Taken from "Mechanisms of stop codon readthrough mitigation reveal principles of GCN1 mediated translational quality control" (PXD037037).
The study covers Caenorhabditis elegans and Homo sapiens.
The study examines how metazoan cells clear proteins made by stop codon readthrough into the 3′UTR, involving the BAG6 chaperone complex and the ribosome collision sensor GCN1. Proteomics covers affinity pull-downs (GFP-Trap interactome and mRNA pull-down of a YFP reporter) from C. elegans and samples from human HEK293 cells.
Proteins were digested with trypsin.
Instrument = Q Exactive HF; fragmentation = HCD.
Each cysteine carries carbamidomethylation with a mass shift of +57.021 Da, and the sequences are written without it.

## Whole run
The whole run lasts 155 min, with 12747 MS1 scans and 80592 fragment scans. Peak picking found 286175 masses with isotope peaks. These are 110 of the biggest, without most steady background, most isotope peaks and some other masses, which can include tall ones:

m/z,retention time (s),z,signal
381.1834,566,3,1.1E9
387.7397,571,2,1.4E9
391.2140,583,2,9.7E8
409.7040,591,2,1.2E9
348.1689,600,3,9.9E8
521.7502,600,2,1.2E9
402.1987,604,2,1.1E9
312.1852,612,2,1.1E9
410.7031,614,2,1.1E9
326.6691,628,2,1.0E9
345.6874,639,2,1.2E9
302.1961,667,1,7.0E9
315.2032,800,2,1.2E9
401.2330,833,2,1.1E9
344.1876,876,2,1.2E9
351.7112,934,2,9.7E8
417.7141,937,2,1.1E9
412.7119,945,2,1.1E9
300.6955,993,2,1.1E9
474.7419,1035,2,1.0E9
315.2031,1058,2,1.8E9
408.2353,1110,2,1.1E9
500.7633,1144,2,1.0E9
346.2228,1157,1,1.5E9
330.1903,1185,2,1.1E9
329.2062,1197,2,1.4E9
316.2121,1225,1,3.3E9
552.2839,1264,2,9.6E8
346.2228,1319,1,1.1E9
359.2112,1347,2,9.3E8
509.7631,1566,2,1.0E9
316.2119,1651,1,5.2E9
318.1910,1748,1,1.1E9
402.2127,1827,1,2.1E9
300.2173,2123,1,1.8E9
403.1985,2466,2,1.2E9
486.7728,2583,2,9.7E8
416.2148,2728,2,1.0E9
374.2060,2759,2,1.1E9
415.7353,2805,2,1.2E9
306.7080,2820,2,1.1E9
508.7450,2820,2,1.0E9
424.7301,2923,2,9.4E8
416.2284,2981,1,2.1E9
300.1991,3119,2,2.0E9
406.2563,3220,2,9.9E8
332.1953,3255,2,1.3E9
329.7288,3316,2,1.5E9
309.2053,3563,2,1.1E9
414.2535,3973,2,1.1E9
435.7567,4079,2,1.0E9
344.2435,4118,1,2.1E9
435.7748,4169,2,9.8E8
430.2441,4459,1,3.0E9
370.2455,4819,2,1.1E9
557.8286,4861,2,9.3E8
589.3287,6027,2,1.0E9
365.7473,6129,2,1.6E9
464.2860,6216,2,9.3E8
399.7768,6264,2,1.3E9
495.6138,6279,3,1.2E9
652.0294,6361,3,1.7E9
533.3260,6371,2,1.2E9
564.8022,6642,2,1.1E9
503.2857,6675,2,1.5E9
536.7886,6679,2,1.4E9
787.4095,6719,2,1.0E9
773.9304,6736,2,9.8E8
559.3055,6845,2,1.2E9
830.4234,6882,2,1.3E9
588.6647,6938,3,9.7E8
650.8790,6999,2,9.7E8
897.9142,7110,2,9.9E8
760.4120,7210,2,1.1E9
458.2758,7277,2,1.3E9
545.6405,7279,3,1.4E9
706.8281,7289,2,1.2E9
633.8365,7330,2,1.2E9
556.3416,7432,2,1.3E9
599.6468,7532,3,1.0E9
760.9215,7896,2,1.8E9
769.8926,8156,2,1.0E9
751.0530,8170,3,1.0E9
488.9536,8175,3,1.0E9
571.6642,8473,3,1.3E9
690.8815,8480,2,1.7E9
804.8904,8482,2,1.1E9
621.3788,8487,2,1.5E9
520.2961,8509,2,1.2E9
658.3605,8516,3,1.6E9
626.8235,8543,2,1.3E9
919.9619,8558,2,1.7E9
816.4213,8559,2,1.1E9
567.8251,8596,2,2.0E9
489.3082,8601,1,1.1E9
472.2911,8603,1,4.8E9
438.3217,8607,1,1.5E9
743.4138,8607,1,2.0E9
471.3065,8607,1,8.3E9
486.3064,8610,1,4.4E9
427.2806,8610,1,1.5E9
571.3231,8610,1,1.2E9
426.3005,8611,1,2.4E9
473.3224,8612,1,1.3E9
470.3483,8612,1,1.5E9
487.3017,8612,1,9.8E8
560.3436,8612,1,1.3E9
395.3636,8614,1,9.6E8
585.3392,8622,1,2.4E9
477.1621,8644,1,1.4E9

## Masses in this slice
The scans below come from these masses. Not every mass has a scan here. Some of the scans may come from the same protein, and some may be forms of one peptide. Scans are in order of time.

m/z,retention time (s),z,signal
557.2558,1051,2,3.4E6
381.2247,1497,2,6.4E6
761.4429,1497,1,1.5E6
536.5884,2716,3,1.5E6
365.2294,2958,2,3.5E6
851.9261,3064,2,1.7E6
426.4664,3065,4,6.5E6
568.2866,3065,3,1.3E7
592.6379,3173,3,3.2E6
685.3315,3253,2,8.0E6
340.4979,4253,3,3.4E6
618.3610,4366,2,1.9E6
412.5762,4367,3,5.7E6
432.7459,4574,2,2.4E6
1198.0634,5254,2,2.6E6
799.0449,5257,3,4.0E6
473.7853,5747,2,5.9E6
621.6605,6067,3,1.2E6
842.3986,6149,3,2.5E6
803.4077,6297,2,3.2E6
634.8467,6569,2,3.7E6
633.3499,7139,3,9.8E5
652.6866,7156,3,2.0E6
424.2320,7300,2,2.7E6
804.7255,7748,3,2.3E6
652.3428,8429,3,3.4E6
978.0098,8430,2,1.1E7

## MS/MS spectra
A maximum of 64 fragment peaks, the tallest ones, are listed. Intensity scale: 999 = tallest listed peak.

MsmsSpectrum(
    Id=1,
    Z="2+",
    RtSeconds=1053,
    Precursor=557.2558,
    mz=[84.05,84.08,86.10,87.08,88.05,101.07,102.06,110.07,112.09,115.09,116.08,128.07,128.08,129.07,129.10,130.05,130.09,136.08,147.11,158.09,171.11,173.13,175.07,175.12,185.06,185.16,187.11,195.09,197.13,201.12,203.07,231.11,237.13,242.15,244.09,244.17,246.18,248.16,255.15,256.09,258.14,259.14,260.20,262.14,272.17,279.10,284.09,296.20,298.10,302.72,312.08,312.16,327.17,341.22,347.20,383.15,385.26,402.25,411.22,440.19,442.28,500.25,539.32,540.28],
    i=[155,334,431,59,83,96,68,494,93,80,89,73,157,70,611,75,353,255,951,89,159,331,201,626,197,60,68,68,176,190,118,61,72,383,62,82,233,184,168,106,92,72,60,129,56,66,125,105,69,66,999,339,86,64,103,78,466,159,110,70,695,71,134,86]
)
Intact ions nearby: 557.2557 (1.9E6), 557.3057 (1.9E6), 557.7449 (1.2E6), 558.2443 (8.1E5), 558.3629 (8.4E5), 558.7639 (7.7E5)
Call: unassigned

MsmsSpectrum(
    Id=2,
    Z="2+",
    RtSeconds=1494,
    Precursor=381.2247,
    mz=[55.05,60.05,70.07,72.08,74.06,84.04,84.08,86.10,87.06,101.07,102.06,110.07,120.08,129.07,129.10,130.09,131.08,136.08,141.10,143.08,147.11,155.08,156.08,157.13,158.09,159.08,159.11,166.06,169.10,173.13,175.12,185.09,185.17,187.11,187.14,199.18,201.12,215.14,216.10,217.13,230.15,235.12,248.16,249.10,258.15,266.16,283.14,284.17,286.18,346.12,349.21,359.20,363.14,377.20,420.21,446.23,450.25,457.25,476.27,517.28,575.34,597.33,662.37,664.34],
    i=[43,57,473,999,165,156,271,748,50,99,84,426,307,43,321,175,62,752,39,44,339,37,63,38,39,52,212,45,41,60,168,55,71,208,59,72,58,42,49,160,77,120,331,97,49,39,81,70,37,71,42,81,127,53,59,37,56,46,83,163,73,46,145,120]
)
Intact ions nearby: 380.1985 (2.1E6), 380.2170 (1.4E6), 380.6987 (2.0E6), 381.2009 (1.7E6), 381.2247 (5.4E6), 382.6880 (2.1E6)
Call: VSVVETK, probability 0.99
Fragment assignments:
- 60.05: immonium S
- 72.08: immonium V
- 74.06: immonium T
- 84.04: immonium E-H2O
- 84.08: immonium K-NH3
- 102.06: immonium E
- 129.10: y1-H2O+
- 130.09: y1-NH3+
- 147.11: y1+
- 159.11: a2+
- 169.10: b2-H2O+
- 187.11: b2+
- 230.15: y2-H2O+
- 248.16: y2+
- 286.18: b3+
- 359.20: y3-H2O+
- 377.20: y3+
- 476.27: y4+
- 575.34: y5+
- 597.33: b6-H2O+
- 662.37: y6+

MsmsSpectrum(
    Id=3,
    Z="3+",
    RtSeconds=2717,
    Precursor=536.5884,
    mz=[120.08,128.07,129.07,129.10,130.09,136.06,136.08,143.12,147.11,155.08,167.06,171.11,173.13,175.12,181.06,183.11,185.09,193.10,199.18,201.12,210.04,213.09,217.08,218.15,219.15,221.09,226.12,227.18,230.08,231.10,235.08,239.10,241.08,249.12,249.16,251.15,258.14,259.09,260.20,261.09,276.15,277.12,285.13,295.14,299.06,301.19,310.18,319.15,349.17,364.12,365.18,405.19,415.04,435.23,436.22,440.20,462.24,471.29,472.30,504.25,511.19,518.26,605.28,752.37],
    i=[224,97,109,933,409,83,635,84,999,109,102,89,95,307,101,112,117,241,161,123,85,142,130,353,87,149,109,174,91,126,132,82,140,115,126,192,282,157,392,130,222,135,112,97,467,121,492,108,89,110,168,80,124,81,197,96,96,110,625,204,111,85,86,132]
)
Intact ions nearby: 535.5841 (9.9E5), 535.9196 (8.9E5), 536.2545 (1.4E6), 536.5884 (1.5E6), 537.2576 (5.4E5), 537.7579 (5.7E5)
Call: unassigned

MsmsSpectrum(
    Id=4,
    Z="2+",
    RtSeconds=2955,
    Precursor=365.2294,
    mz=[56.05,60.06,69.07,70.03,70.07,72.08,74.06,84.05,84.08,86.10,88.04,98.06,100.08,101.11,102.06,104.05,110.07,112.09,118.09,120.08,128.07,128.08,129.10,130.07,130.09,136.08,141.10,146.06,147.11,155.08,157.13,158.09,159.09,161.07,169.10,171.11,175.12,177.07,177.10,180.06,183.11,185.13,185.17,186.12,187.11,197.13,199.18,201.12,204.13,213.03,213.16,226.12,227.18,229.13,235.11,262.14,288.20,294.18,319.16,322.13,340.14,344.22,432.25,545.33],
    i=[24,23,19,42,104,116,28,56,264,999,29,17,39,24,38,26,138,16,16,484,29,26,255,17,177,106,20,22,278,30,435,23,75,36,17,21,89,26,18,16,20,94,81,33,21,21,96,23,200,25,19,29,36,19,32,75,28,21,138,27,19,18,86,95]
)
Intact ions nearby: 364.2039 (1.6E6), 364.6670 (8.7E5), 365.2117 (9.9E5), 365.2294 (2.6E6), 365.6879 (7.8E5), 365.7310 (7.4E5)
Call: no peptide assigned

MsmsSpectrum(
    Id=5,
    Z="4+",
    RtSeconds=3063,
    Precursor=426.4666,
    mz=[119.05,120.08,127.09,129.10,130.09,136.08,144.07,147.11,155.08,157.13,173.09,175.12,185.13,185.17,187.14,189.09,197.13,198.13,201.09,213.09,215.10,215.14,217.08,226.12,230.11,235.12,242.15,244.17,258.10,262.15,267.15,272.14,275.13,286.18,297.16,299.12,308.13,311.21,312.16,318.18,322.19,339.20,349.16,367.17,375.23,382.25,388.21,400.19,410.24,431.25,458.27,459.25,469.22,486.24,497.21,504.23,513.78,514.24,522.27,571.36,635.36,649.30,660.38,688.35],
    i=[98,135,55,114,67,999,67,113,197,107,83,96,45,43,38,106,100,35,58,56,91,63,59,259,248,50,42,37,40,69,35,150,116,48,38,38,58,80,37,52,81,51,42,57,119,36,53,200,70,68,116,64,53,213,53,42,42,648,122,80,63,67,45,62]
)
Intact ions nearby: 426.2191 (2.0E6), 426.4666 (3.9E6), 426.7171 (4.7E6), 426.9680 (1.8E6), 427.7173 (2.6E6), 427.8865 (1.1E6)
Call: RDQNYPGAIAIHHPN, probability 0.99
Fragment assignments:
- 136.08: immonium Y
- 213.09: y2-NH3+
- 226.12: internal-PGA
- 230.11: y2+
- 242.15: internal-GAI
- 272.14: b2+
- 322.19: internal-AIH
- 339.20: internal-PGAI
- 349.16: y3-H2O+
- 367.17: y3+
- 388.21: internal-IHH
- 400.19: b3+
- 410.24: internal-PGAIA
- 459.25: internal-AIHH
- 486.24: a4+
- 497.21: b4-NH3+
- 504.23: y4+
- 513.78: y10++
- 514.24: b4+
- 688.35: y6+

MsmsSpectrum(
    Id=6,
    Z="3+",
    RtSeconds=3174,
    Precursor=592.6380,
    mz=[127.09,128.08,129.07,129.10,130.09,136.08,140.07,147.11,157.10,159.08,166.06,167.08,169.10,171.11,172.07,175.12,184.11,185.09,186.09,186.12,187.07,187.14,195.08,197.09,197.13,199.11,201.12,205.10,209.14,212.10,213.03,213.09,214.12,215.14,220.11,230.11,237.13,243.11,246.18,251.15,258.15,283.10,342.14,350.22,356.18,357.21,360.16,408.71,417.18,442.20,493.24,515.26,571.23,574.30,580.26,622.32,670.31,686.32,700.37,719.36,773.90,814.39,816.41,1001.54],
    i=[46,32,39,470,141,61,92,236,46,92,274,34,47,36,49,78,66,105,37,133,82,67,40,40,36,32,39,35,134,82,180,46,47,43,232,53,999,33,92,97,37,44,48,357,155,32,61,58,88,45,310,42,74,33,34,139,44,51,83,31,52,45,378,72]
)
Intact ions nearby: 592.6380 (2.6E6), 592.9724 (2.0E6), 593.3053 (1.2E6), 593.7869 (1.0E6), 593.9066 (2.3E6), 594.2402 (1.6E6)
Call: QTFGVGNAGKPTQDEVK, probability 0.99
Fragment assignments:
- 129.10: y1-H2O+
- 130.09: y1-NH3+
- 147.11: y1+
- 212.10: b2-H2O+
- 213.09: b2-NH3+
- 214.12: internal-GVG
- 230.11: b2+
- 243.11: internal-GNA
- 246.18: y2+
- 357.21: y3-H2O+
- 360.16: b3-NH3+
- 408.71: y7++
- 417.18: b4-NH3+
- 442.20: internal-PTQD
- 515.26: b5-H2O+
- 571.23: internal-PTQDE
- 622.32: y12++
- 686.32: b7-H2O+
- 700.37: y14++
- 719.36: y6+
- 773.90: y15++
- 814.39: b9-H2O+
- 816.41: y7+
- 1001.54: y9+

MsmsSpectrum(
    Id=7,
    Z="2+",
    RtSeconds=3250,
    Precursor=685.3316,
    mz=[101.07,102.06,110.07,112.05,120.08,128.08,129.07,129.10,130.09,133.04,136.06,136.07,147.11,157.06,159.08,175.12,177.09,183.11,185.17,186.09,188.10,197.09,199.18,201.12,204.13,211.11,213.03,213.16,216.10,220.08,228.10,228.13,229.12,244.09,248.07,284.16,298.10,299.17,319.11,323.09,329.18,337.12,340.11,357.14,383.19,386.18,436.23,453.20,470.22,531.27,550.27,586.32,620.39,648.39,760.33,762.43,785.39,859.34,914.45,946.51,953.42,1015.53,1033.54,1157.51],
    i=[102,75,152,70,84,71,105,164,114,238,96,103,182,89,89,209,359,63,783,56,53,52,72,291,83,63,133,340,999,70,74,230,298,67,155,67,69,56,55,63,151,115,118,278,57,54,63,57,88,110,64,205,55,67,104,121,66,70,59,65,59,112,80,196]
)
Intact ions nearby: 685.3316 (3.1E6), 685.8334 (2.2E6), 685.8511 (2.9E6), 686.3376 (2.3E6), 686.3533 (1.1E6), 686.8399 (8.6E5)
Call: VLGQLHGGPSSCSA, probability 0.99
Fragment assignments:
- 101.07: immonium Q
- 110.07: immonium H
- 133.04: immonium C(cam)
- 159.08: y2-H2O+
- 177.09: y2+
- 185.17: a2+
- 213.16: b2+
- 299.17: internal-LGQ
- 319.11: y3-H2O+
- 337.12: y3+
- 436.23: internal-GQLH
- 620.39: a6+
- 648.39: b6+
- 762.43: b8+
- 859.34: y9+
- 946.51: b10+
- 1015.53: b11-H2O+
- 1033.54: b11+
- 1157.51: y12+

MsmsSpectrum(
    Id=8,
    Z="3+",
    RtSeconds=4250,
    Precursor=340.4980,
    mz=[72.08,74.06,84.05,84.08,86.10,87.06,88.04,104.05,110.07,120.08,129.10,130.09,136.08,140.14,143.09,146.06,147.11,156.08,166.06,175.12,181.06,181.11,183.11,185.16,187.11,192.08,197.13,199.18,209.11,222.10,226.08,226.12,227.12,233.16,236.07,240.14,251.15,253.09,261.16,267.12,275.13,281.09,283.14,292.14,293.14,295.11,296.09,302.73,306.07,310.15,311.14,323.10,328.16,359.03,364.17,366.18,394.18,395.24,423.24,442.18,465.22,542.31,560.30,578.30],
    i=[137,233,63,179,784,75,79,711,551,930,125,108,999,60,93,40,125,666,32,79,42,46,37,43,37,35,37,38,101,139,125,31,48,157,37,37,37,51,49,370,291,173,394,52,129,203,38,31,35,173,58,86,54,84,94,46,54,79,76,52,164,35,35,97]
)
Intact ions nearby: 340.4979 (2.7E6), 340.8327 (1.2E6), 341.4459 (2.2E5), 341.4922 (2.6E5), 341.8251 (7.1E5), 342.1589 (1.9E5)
Call: MYFLTAHH, probability 0.99
Fragment assignments:
- 74.06: immonium T
- 86.10: immonium L/I
- 104.05: immonium M
- 110.07: immonium H
- 120.08: immonium F
- 136.08: immonium Y
- 156.08: y1+
- 233.16: internal-FL-CO
- 261.16: internal-FL
- 267.12: a2+
- 275.13: y2-H2O+
- 283.14: internal-YF-CO
- 292.14: internal-TAH-H2O
- 293.14: y2+
- 295.11: b2+
- 310.15: internal-TAH
- 311.14: internal-YF
- 364.17: y3+
- 423.24: internal-LTAH
- 442.18: b3+
- 465.22: y4+
- 560.30: y5-H2O+
- 578.30: y5+

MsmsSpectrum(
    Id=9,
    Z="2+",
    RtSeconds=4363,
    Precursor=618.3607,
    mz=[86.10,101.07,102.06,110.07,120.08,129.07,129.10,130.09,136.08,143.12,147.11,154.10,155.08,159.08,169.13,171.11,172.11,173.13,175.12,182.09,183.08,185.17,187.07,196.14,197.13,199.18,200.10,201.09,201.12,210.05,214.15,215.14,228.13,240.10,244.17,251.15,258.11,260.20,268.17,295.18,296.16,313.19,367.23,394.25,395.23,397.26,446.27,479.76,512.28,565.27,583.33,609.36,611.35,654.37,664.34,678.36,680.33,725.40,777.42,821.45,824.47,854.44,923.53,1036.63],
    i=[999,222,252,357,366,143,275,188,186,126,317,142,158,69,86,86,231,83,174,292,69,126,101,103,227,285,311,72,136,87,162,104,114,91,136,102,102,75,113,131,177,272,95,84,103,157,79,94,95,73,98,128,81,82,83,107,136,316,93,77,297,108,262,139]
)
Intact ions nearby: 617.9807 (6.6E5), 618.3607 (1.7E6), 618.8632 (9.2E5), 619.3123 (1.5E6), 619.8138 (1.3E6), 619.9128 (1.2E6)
Call: QAIVVNVDHIK, probability 0.99
Fragment assignments:
- 86.10: immonium L/I
- 101.07: a1+
- 110.07: immonium H
- 129.10: y1-H2O+
- 130.09: y1-NH3+
- 147.11: y1+
- 172.11: a2+
- 182.09: b2-H2O+
- 183.08: b2-NH3+
- 200.10: b2+
- 251.15: internal-HI
- 260.20: y2+
- 295.18: b3-H2O+
- 296.16: b3-NH3+
- 313.19: b3+
- 394.25: b4-H2O+
- 395.23: b4-NH3+
- 397.26: y3+
- 479.76: b9-H2O++
- 512.28: y4+
- 609.36: precursor-H2O++
- 611.35: y5+
- 725.40: y6+
- 821.45: b8-H2O+
- 824.47: y7+
- 923.53: y8+
- 1036.63: y9+
Likely co-fragmented peptide: QIEQGEAELEAAHTVAR (3+), giving y1+ 175.12, y4+ 446.27, y5+ 583.33, y6+ 654.37, y8+ 854.44

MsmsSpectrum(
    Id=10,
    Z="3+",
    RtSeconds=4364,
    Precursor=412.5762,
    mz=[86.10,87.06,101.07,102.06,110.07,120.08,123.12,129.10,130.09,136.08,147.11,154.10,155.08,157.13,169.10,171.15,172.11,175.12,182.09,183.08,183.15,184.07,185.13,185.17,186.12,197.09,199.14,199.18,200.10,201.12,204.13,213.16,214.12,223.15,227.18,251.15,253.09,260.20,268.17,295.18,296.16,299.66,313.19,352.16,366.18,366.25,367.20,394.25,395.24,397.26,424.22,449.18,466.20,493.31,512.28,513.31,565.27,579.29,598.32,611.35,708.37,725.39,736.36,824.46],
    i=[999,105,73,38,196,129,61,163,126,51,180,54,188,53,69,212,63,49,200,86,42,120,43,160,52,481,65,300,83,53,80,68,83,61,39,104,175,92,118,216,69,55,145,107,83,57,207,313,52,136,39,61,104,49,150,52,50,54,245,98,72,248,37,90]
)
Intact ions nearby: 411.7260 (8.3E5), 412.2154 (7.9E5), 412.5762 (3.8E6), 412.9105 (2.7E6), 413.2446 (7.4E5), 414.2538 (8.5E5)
Same neutral mass as scan 9, at another charge and at about the same time. The peaks in common include scan 9's b3+, y1+, y2+, y3+, y4+, y5+, y6+ and y7+.
Call: QAIVVNVDHIK, probability 0.99
Fragment assignments:
- 86.10: immonium L/I
- 87.06: immonium N
- 101.07: a1+
- 110.07: immonium H
- 129.10: y1-H2O+
- 130.09: y1-NH3+
- 147.11: y1+
- 157.13: internal-AI-CO
- 171.15: internal-VV-CO
- 172.11: a2+
- 182.09: b2-H2O+
- 183.08: b2-NH3+
- 185.13: internal-AI
- 185.17: internal-IV-CO
- 186.12: internal-VN-CO
- 199.14: internal-VV
- 200.10: b2+
- 213.16: internal-IV
- 214.12: internal-VN
- 223.15: internal-HI-CO
- 251.15: internal-HI
- 253.09: internal-DH
- 260.20: y2+
- 295.18: b3-H2O+
- 296.16: b3-NH3+
- 313.19: b3+
- 352.16: internal-VDH
- 366.18: internal-DHI
- 394.25: b4-H2O+
- 397.26: y3+
- 466.20: internal-NVDH
- 493.31: b5-H2O+
- 512.28: y4+
- 611.35: y5+
- 708.37: y6-NH3+
- 725.39: y6+
- 824.46: y7+

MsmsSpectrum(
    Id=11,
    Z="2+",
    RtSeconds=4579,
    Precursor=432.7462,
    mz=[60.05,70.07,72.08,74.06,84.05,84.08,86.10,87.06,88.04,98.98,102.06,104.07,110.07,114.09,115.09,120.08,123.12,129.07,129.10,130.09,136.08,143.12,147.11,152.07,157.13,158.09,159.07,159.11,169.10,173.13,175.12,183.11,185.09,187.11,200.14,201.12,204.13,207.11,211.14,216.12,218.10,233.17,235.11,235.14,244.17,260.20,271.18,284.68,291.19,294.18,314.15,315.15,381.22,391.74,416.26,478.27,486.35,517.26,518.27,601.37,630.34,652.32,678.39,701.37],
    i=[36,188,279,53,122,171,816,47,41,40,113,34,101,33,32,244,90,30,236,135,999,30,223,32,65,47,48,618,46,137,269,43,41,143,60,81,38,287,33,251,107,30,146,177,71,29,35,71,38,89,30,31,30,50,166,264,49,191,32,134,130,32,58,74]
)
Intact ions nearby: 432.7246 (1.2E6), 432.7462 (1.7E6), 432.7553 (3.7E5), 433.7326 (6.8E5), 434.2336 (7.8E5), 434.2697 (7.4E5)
Call: SVTVPSFK, probability 0.95
Fragment assignments:
- 60.05: a1+
- 70.07: immonium P
- 72.08: immonium V
- 74.06: immonium T
- 84.08: immonium K-NH3
- 120.08: immonium F
- 129.10: y1-H2O+
- 130.09: y1-NH3+
- 147.11: y1+
- 159.11: a2+
- 169.10: b2-H2O+
- 187.11: b2+
- 294.18: y2+
- 381.22: y3+
- 478.27: y4+
- 678.39: y6+

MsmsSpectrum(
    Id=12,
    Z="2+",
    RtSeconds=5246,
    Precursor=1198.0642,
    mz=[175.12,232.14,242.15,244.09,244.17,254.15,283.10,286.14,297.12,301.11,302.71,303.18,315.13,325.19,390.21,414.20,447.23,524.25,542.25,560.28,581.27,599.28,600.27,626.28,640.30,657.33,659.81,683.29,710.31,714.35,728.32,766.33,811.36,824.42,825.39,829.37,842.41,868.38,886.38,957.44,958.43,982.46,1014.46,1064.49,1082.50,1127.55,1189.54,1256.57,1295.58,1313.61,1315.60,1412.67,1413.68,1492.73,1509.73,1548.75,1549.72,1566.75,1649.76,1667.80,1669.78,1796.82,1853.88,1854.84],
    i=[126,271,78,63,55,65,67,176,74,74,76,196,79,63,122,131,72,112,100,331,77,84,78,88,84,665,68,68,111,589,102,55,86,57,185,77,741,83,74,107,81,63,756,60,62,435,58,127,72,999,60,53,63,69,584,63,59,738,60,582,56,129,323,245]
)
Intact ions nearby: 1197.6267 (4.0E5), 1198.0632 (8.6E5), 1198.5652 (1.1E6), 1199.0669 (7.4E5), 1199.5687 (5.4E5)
Call: GALGDQGETGPVGEIGDQGPP[+15.9949]GSAGR, probability 0.90
Fragment assignments:
- 175.12: y1+
- 232.14: y2+
- 242.15: b3+
- 244.09: internal-DQ
- 254.15: internal-GPV
- 286.14: internal-LGD
- 297.12: internal-QGE-H2O
- 301.11: internal-GDQ
- 303.18: y3+
- 315.13: internal-QGE
- 390.21: y4+
- 414.20: b5+
- 447.23: y5+
- 524.25: b6-H2O+
- 542.25: b6+
- 560.28: y6+
- 581.27: b7-H2O+
- 599.28: b7+
- 640.30: y7-NH3+
- 657.33: y7+
- 710.31: b8-H2O+
- 714.35: y8+
- 728.32: b8+
- 811.36: b9-H2O+
- 825.39: y9-NH3+
- 829.37: b9+
- 842.41: y9+
- 868.38: b10-H2O+
- 886.38: b10+
- 957.44: y10+
- 982.46: y21-H2O++
- 1014.46: y11+
- 1064.49: b12-H2O+
- 1082.50: b12+
- 1127.55: y12+
- 1189.54: precursor-NH3++
- 1256.57: y13+
- 1295.58: y14-H2O+
- 1313.61: y14+
- 1412.67: y15+
- 1413.68: y15+ isotope
- 1509.73: y16+
- 1548.75: y17-H2O+
- 1549.72: y17-NH3+
- 1566.75: y17+
- 1667.80: y18+
- 1796.82: y19+
- 1853.88: y20+

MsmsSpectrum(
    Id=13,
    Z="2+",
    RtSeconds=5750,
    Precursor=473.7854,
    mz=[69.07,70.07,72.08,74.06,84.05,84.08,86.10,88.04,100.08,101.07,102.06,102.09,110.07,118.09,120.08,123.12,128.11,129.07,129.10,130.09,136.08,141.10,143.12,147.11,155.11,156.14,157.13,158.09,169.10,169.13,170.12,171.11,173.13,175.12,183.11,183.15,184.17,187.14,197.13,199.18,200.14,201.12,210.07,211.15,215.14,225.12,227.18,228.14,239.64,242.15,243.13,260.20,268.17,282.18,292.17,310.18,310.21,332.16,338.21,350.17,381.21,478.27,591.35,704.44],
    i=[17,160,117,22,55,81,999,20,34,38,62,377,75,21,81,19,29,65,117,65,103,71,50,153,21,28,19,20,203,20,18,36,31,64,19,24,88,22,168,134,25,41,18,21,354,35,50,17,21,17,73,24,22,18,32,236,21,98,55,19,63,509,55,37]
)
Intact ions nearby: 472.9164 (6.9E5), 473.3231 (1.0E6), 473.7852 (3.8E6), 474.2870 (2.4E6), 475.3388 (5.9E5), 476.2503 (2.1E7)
Call: EILIPAYK, probability 0.99
Fragment assignments:
- 70.07: immonium P
- 84.05: immonium E-H2O
- 84.08: immonium K-NH3
- 86.10: immonium L/I
- 102.06: a1+
- 129.10: y1-H2O+
- 130.09: y1-NH3+
- 136.08: immonium Y
- 141.10: internal-PA-CO
- 147.11: y1+
- 169.10: internal-PA
- 183.15: internal-IP-CO
- 199.18: internal-IL-CO
- 211.15: internal-IP
- 215.14: a2+
- 225.12: b2-H2O+
- 227.18: internal-IL
- 239.64: y4++
- 243.13: b2+
- 282.18: internal-IPA
- 292.17: y2-H2O+
- 310.18: y2+
- 332.16: internal-PAY
- 338.21: b3-H2O+
- 381.21: y3+
- 478.27: y4+
- 591.35: y5+
- 704.44: y6+

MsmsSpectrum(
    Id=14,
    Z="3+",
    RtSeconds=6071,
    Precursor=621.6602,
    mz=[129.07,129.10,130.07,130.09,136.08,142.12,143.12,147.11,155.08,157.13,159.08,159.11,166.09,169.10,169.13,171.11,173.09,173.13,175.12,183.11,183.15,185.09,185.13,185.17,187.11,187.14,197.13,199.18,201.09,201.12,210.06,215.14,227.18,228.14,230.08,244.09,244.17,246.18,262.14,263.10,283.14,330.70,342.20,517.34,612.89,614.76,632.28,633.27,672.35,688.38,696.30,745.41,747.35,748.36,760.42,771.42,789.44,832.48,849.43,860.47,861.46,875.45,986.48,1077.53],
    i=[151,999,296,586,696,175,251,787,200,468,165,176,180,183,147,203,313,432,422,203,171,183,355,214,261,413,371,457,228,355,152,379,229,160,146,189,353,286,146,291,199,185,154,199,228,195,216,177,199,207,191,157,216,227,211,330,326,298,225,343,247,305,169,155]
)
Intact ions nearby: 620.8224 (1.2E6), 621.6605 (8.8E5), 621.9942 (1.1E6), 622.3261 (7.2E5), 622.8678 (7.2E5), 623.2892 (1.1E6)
Call: VGLRDFTAQDNESALVK, probability 0.99
Fragment assignments:
- 129.10: a2+
- 130.09: y1-NH3+
- 147.11: y1+
- 246.18: y2+
- 517.34: y5+
- 688.38: b6+
- 760.42: y7+
- 771.42: b7-H2O+
- 789.44: b7+
- 860.47: b8+
- 875.45: y8+
- 986.48: y9-NH3+

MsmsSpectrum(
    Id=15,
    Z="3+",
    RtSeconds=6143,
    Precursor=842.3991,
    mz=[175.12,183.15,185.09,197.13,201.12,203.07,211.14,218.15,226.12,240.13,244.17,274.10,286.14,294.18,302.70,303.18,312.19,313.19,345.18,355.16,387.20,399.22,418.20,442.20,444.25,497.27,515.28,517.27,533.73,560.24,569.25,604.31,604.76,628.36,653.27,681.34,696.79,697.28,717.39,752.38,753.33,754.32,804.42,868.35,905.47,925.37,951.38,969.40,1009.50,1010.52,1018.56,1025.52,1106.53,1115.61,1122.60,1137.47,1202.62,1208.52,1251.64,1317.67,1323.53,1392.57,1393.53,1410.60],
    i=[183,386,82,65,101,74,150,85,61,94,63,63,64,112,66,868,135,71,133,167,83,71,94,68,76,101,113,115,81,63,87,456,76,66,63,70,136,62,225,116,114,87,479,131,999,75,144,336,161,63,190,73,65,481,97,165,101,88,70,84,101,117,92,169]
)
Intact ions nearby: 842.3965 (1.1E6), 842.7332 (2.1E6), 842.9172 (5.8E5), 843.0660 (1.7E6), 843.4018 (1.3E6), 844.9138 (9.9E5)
Call: TN[+0.9840]GDIHNDTPAADSPITSLSVDQR, probability 0.95
Fragment assignments:
- 175.12: y1+
- 183.15: internal-PI-CO
- 185.09: internal-SP
- 201.12: internal-SL
- 203.07: internal-DS
- 211.14: internal-PI
- 240.13: internal-PAA
- 274.10: b3+
- 294.18: internal-PIT-H2O
- 303.18: y2+
- 312.19: internal-PIT
- 355.16: internal-PAAD
- 399.22: internal-SPIT
- 418.20: y3+
- 442.20: internal-PAADS
- 517.27: y4+
- 533.73: b10++
- 560.24: b11-H2O++
- 569.25: b11++
- 604.31: y5+
- 604.76: b12++
- 653.27: b13-H2O++
- 696.79: b14-H2O++
- 697.28: b14-NH3++
- 717.39: y6+
- 753.33: b7+
- 754.32: b15++
- 804.42: y7+
- 868.35: b8+
- 905.47: y8+
- 951.38: b9-H2O+
- 969.40: b9+
- 1018.56: y9+
- 1115.61: y10+
- 1137.47: b11+
- 1202.62: y11+
- 1208.52: b12+
- 1317.67: y12+
- 1323.53: b13+
- 1392.57: b14-H2O+
- 1393.53: b14-NH3+
- 1410.60: b14+

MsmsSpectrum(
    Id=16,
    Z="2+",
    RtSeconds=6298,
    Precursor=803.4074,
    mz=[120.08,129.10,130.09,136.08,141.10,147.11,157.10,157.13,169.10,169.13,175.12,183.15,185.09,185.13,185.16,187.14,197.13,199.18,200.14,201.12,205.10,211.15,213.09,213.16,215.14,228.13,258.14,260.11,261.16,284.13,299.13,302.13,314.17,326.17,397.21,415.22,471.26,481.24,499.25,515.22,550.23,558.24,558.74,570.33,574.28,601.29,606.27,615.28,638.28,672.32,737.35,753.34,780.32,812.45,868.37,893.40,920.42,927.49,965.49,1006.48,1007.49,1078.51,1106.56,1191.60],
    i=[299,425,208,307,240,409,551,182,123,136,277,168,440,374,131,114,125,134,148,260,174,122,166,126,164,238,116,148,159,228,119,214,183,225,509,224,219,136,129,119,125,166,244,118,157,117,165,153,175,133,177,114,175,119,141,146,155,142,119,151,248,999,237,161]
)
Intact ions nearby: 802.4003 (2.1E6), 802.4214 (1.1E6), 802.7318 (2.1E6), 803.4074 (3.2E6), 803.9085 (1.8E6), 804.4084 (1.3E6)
Call: IAETIPIDSEENFK, probability 0.99
Fragment assignments:
- 120.08: immonium F
- 129.10: y1-H2O+
- 130.09: y1-NH3+
- 147.11: y1+
- 157.13: a2+
- 185.13: b2+
- 284.13: internal-AET-H2O
- 302.13: internal-AET
- 314.17: b3+
- 326.17: internal-PID
- 397.21: b4-H2O+
- 415.22: b4+
- 753.34: y6+
- 868.37: y7+
- 1078.51: y9+
- 1191.60: y10+

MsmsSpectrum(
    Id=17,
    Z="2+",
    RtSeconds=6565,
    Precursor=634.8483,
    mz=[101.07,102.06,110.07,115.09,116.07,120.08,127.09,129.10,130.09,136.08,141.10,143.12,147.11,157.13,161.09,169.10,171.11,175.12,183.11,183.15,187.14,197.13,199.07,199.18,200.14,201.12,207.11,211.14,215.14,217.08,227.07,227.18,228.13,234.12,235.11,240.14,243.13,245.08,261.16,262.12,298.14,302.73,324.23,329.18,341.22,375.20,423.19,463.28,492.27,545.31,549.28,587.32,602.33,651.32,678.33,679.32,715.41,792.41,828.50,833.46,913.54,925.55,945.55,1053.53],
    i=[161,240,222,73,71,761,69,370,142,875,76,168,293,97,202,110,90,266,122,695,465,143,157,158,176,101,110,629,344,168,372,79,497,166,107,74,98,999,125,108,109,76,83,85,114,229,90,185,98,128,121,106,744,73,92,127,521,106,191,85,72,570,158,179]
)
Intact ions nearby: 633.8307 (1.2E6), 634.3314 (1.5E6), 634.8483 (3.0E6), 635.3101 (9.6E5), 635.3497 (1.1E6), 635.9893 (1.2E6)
Call: EDVPLIGGLNNK, probability 0.99
Fragment assignments:
- 102.06: a1+
- 129.10: y1-H2O+
- 130.09: y1-NH3+
- 147.11: y1+
- 217.08: a2+
- 227.07: b2-H2O+
- 228.13: internal-IGG
- 245.08: b2+
- 261.16: y2+
- 324.23: internal-PLI
- 341.22: internal-LIGG
- 375.20: y3+
- 423.19: b4-H2O+
- 463.28: y9++
- 545.31: y5+
- 602.33: y6+
- 715.41: y7+
- 828.50: y8+
- 925.55: y9+

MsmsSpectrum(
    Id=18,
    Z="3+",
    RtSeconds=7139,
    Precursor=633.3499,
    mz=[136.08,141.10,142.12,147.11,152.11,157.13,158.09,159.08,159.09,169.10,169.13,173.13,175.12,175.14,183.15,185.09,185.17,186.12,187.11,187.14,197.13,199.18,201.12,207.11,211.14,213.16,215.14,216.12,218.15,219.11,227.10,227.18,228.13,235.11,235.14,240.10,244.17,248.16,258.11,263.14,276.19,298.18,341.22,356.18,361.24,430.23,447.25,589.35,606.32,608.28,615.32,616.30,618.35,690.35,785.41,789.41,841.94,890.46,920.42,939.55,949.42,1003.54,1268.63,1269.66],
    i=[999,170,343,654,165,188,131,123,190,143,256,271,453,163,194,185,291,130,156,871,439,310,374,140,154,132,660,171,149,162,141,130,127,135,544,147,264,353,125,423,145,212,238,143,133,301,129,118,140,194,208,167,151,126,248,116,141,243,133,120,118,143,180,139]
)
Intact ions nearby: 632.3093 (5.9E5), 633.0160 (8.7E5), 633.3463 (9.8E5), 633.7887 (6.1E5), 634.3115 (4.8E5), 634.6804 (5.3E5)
Call: unassigned

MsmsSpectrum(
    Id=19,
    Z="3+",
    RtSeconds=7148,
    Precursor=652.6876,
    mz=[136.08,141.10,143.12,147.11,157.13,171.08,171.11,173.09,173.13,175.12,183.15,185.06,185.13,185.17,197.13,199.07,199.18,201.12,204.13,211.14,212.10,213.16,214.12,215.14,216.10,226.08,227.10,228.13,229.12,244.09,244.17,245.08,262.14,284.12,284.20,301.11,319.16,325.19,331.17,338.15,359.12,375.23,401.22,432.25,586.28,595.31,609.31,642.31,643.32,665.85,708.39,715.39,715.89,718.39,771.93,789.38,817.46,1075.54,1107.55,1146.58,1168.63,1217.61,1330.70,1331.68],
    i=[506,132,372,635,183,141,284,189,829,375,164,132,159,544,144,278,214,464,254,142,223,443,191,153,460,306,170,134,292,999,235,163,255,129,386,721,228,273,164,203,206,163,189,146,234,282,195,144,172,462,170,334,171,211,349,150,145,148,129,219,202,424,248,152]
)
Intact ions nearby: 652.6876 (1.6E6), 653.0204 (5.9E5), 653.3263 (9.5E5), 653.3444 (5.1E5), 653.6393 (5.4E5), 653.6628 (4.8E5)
Call: NEGIIVIAATNRVDDLDK, probability 0.99
Fragment assignments:
- 147.11: y1+
- 216.10: a2+
- 226.08: b2-H2O+
- 244.09: b2+
- 262.14: y2+
- 284.20: internal-GII
- 301.11: b3+
- 375.23: y3+
- 609.31: y11++
- 665.85: y12++
- 715.39: y13++
- 771.93: y14++
- 1075.54: y9+
- 1146.58: y10+
- 1217.61: y11+
- 1330.70: y12+

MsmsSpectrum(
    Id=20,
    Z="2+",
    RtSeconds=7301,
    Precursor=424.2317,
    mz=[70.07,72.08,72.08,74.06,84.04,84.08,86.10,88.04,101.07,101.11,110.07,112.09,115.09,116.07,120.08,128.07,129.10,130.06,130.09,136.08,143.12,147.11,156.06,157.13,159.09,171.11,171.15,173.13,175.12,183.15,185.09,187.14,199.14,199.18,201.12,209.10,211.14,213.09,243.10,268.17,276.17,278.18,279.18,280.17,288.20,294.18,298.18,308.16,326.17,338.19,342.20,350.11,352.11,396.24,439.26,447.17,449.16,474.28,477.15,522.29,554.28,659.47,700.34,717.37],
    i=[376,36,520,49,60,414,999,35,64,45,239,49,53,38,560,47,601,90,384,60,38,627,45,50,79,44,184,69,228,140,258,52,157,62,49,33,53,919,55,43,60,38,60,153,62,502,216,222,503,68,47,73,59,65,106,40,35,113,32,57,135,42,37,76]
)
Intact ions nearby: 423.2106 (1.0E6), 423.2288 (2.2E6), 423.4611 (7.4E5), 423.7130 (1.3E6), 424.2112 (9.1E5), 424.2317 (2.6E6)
Call: DPLLDFK, probability 0.95
Fragment assignments:
- 70.07: immonium P
- 84.08: immonium K-NH3
- 86.10: immonium L/I
- 88.04: a1+
- 101.11: immonium K
- 120.08: immonium F
- 129.10: y1-H2O+
- 130.09: y1-NH3+
- 147.11: y1+
- 183.15: internal-PL-CO
- 185.09: a2+
- 211.14: internal-PL
- 213.09: b2+
- 276.17: y2-H2O+
- 294.18: y2+
- 298.18: a3+
- 308.16: b3-H2O+
- 326.17: b3+
- 342.20: internal-LLD
- 439.26: b4+
- 522.29: y4+
- 554.28: b5+

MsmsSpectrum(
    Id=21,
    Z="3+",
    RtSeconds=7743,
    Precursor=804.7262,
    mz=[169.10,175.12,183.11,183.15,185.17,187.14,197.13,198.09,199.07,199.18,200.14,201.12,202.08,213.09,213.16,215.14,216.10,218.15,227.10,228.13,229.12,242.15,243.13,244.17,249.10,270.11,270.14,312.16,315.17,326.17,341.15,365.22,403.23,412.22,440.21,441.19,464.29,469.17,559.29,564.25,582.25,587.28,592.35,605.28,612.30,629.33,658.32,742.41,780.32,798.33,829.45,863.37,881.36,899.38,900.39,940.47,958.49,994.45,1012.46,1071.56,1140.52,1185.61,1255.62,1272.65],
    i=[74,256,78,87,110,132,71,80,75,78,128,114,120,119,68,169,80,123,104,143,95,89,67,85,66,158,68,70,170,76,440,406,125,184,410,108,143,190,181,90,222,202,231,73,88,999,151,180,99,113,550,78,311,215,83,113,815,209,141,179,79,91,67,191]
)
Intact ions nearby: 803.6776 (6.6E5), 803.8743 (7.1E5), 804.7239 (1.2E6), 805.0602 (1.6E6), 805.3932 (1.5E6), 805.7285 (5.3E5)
Call: ESHDISETLQSNIESLPEVER, probability 0.99
Fragment assignments:
- 175.12: y1+
- 183.11: internal-IS-H2O
- 187.14: internal-TL-CO
- 197.13: internal-TL-H2O
- 198.09: internal-QS-H2O
- 199.07: b2-H2O+
- 200.14: internal-NI-CO
- 201.12: internal-IS
- 202.08: internal-SN
- 215.14: internal-TL
- 216.10: internal-QS
- 227.10: internal-PE
- 228.13: internal-NI
- 229.12: internal-DI
- 242.15: internal-LQ
- 243.13: internal-IE
- 315.17: y5++
- 326.17: internal-PEV
- 403.23: y3+
- 441.19: b8-H2O++
- 469.17: b4+
- 564.25: b5-H2O+
- 582.25: b5+
- 605.28: b11-H2O++
- 612.30: y5-NH3+
- 629.33: y5+
- 742.41: y6+
- 780.32: b7-H2O+
- 798.33: b7+
- 829.45: y7+
- 881.36: b8-H2O+
- 899.38: b8+
- 940.47: y8-H2O+
- 958.49: y8+
- 994.45: b9-H2O+
- 1012.46: b9+
- 1071.56: y9+
- 1140.52: b10+
- 1185.61: y10+
- 1255.62: y11-NH3+
- 1272.65: y11+

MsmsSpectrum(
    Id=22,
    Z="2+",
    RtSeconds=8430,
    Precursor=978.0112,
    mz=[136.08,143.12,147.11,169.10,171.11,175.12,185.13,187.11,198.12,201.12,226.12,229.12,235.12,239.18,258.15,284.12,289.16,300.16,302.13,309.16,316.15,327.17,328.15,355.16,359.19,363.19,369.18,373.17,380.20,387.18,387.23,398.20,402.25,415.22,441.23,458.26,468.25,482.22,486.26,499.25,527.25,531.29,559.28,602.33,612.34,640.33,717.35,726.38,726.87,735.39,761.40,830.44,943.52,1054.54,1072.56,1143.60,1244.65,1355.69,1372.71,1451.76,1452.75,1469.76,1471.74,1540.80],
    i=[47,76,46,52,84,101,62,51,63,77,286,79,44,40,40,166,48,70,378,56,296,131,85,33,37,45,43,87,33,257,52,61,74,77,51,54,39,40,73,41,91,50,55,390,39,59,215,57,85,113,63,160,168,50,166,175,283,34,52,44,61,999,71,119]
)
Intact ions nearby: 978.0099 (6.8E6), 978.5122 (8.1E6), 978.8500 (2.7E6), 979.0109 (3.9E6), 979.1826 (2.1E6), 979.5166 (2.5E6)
Call: VSDLAPQTAELIDAEINR, probability 0.99
Fragment assignments:
- 169.10: b2-H2O+
- 175.12: y1+
- 185.13: internal-LA
- 187.11: b2+
- 198.12: internal-PQ-CO
- 201.12: internal-DL-CO
- 226.12: internal-PQ
- 229.12: internal-DL
- 284.12: b3-H2O+
- 289.16: y2+
- 300.16: internal-DLA
- 302.13: b3+
- 309.16: internal-PQT-H2O
- 316.15: internal-SDL
- 327.17: internal-PQT
- 398.20: internal-APQT
- 402.25: y3+
- 415.22: b4+
- 458.26: a5+
- 468.25: b5-H2O+
- 486.26: b5+
- 527.25: internal-PQTAE
- 531.29: y4+
- 602.33: y5+
- 640.33: internal-PQTAEL
- 717.35: y6+
- 726.38: y13-H2O++
- 726.87: y13-NH3++
- 735.39: y13++
- 830.44: y7+
- 943.52: y8+
- 1072.56: y9+
- 1143.60: y10+
- 1244.65: y11+
- 1355.69: y12-NH3+
- 1372.71: y12+
- 1451.76: y13-H2O+
- 1452.75: y13-H2O+ isotope
- 1469.76: y13+
- 1540.80: y14+

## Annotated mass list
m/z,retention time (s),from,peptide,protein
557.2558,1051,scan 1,not assigned,-
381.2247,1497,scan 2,VSVVETK,haf-3
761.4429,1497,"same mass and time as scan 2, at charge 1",VSVVETK,haf-3
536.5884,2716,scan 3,not assigned,-
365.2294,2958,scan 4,not assigned,-
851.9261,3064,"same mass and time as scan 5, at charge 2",RDQNYPGAIAIHHPN,"Protease 1 (P15636) of Achromobacter lyticus, a contaminant"
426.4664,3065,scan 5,RDQNYPGAIAIHHPN,"Protease 1 (P15636) of Achromobacter lyticus, a contaminant"
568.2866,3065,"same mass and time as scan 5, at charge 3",RDQNYPGAIAIHHPN,"Protease 1 (P15636) of Achromobacter lyticus, a contaminant"
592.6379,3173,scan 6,QTFGVGNAGKPTQDEVK,ymel-1
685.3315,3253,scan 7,VLGQLHGGPSSCSA,"Protease 1 (P15636) of Achromobacter lyticus, a contaminant"
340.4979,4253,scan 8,MYFLTAHH,"Protease 1 (P15636) of Achromobacter lyticus, a contaminant"
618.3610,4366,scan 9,QAIVVNVDHIK,mcm-7
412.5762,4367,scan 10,QAIVVNVDHIK,mcm-7
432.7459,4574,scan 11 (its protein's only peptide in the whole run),SVTVPSFK,strl-1 (rests on one peptide)
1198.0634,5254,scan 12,GALGDQGETGPVGEIGDQGPP[+15.9949]GSAGR,col-49
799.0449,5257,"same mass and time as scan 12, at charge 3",GALGDQGETGPVGEIGDQGPP[+15.9949]GSAGR,col-49
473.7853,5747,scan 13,EILIPAYK,acly-1
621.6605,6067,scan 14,VGLRDFTAQDNESALVK,ymel-1
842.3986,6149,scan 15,TN[+0.9840]GDIHNDTPAADSPITSLSVDQR,WD_REPEATS_REGION domain-containing protein (O62477)
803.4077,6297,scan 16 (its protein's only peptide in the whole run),IAETIPIDSEENFK,ubr-4 (rests on one peptide)
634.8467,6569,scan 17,EDVPLIGGLNNK,ZC434.4
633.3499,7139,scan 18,not assigned,-
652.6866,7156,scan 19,NEGIIVIAATNRVDDLDK,ymel-1
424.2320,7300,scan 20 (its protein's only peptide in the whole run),DPLLDFK,SHOC1 (rests on one peptide)
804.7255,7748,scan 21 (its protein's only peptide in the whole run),ESHDISETLQSNIESLPEVER,Cation efflux protein cytoplasmic domain-containing protein (Q5ZR77) (rests on one peptide)
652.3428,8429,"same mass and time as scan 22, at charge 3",VSDLAPQTAELIDAEINR,ymel-1
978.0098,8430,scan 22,VSDLAPQTAELIDAEINR,ymel-1

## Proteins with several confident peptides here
- Scans 5, 7 and 8: 3 peptides of Protease 1 (P15636, Achromobacter lyticus), a common contaminant. These scans cover residues 255-262, 342-356 and 410-423 of its 653 residues.
- Scans 6, 14, 19 and 22: 4 peptides of ATP-dependent zinc metalloprotease YME1 homolog (ymel-1, P54813). These scans cover residues 113-129, 382-399 and 608-642 of its 723 residues.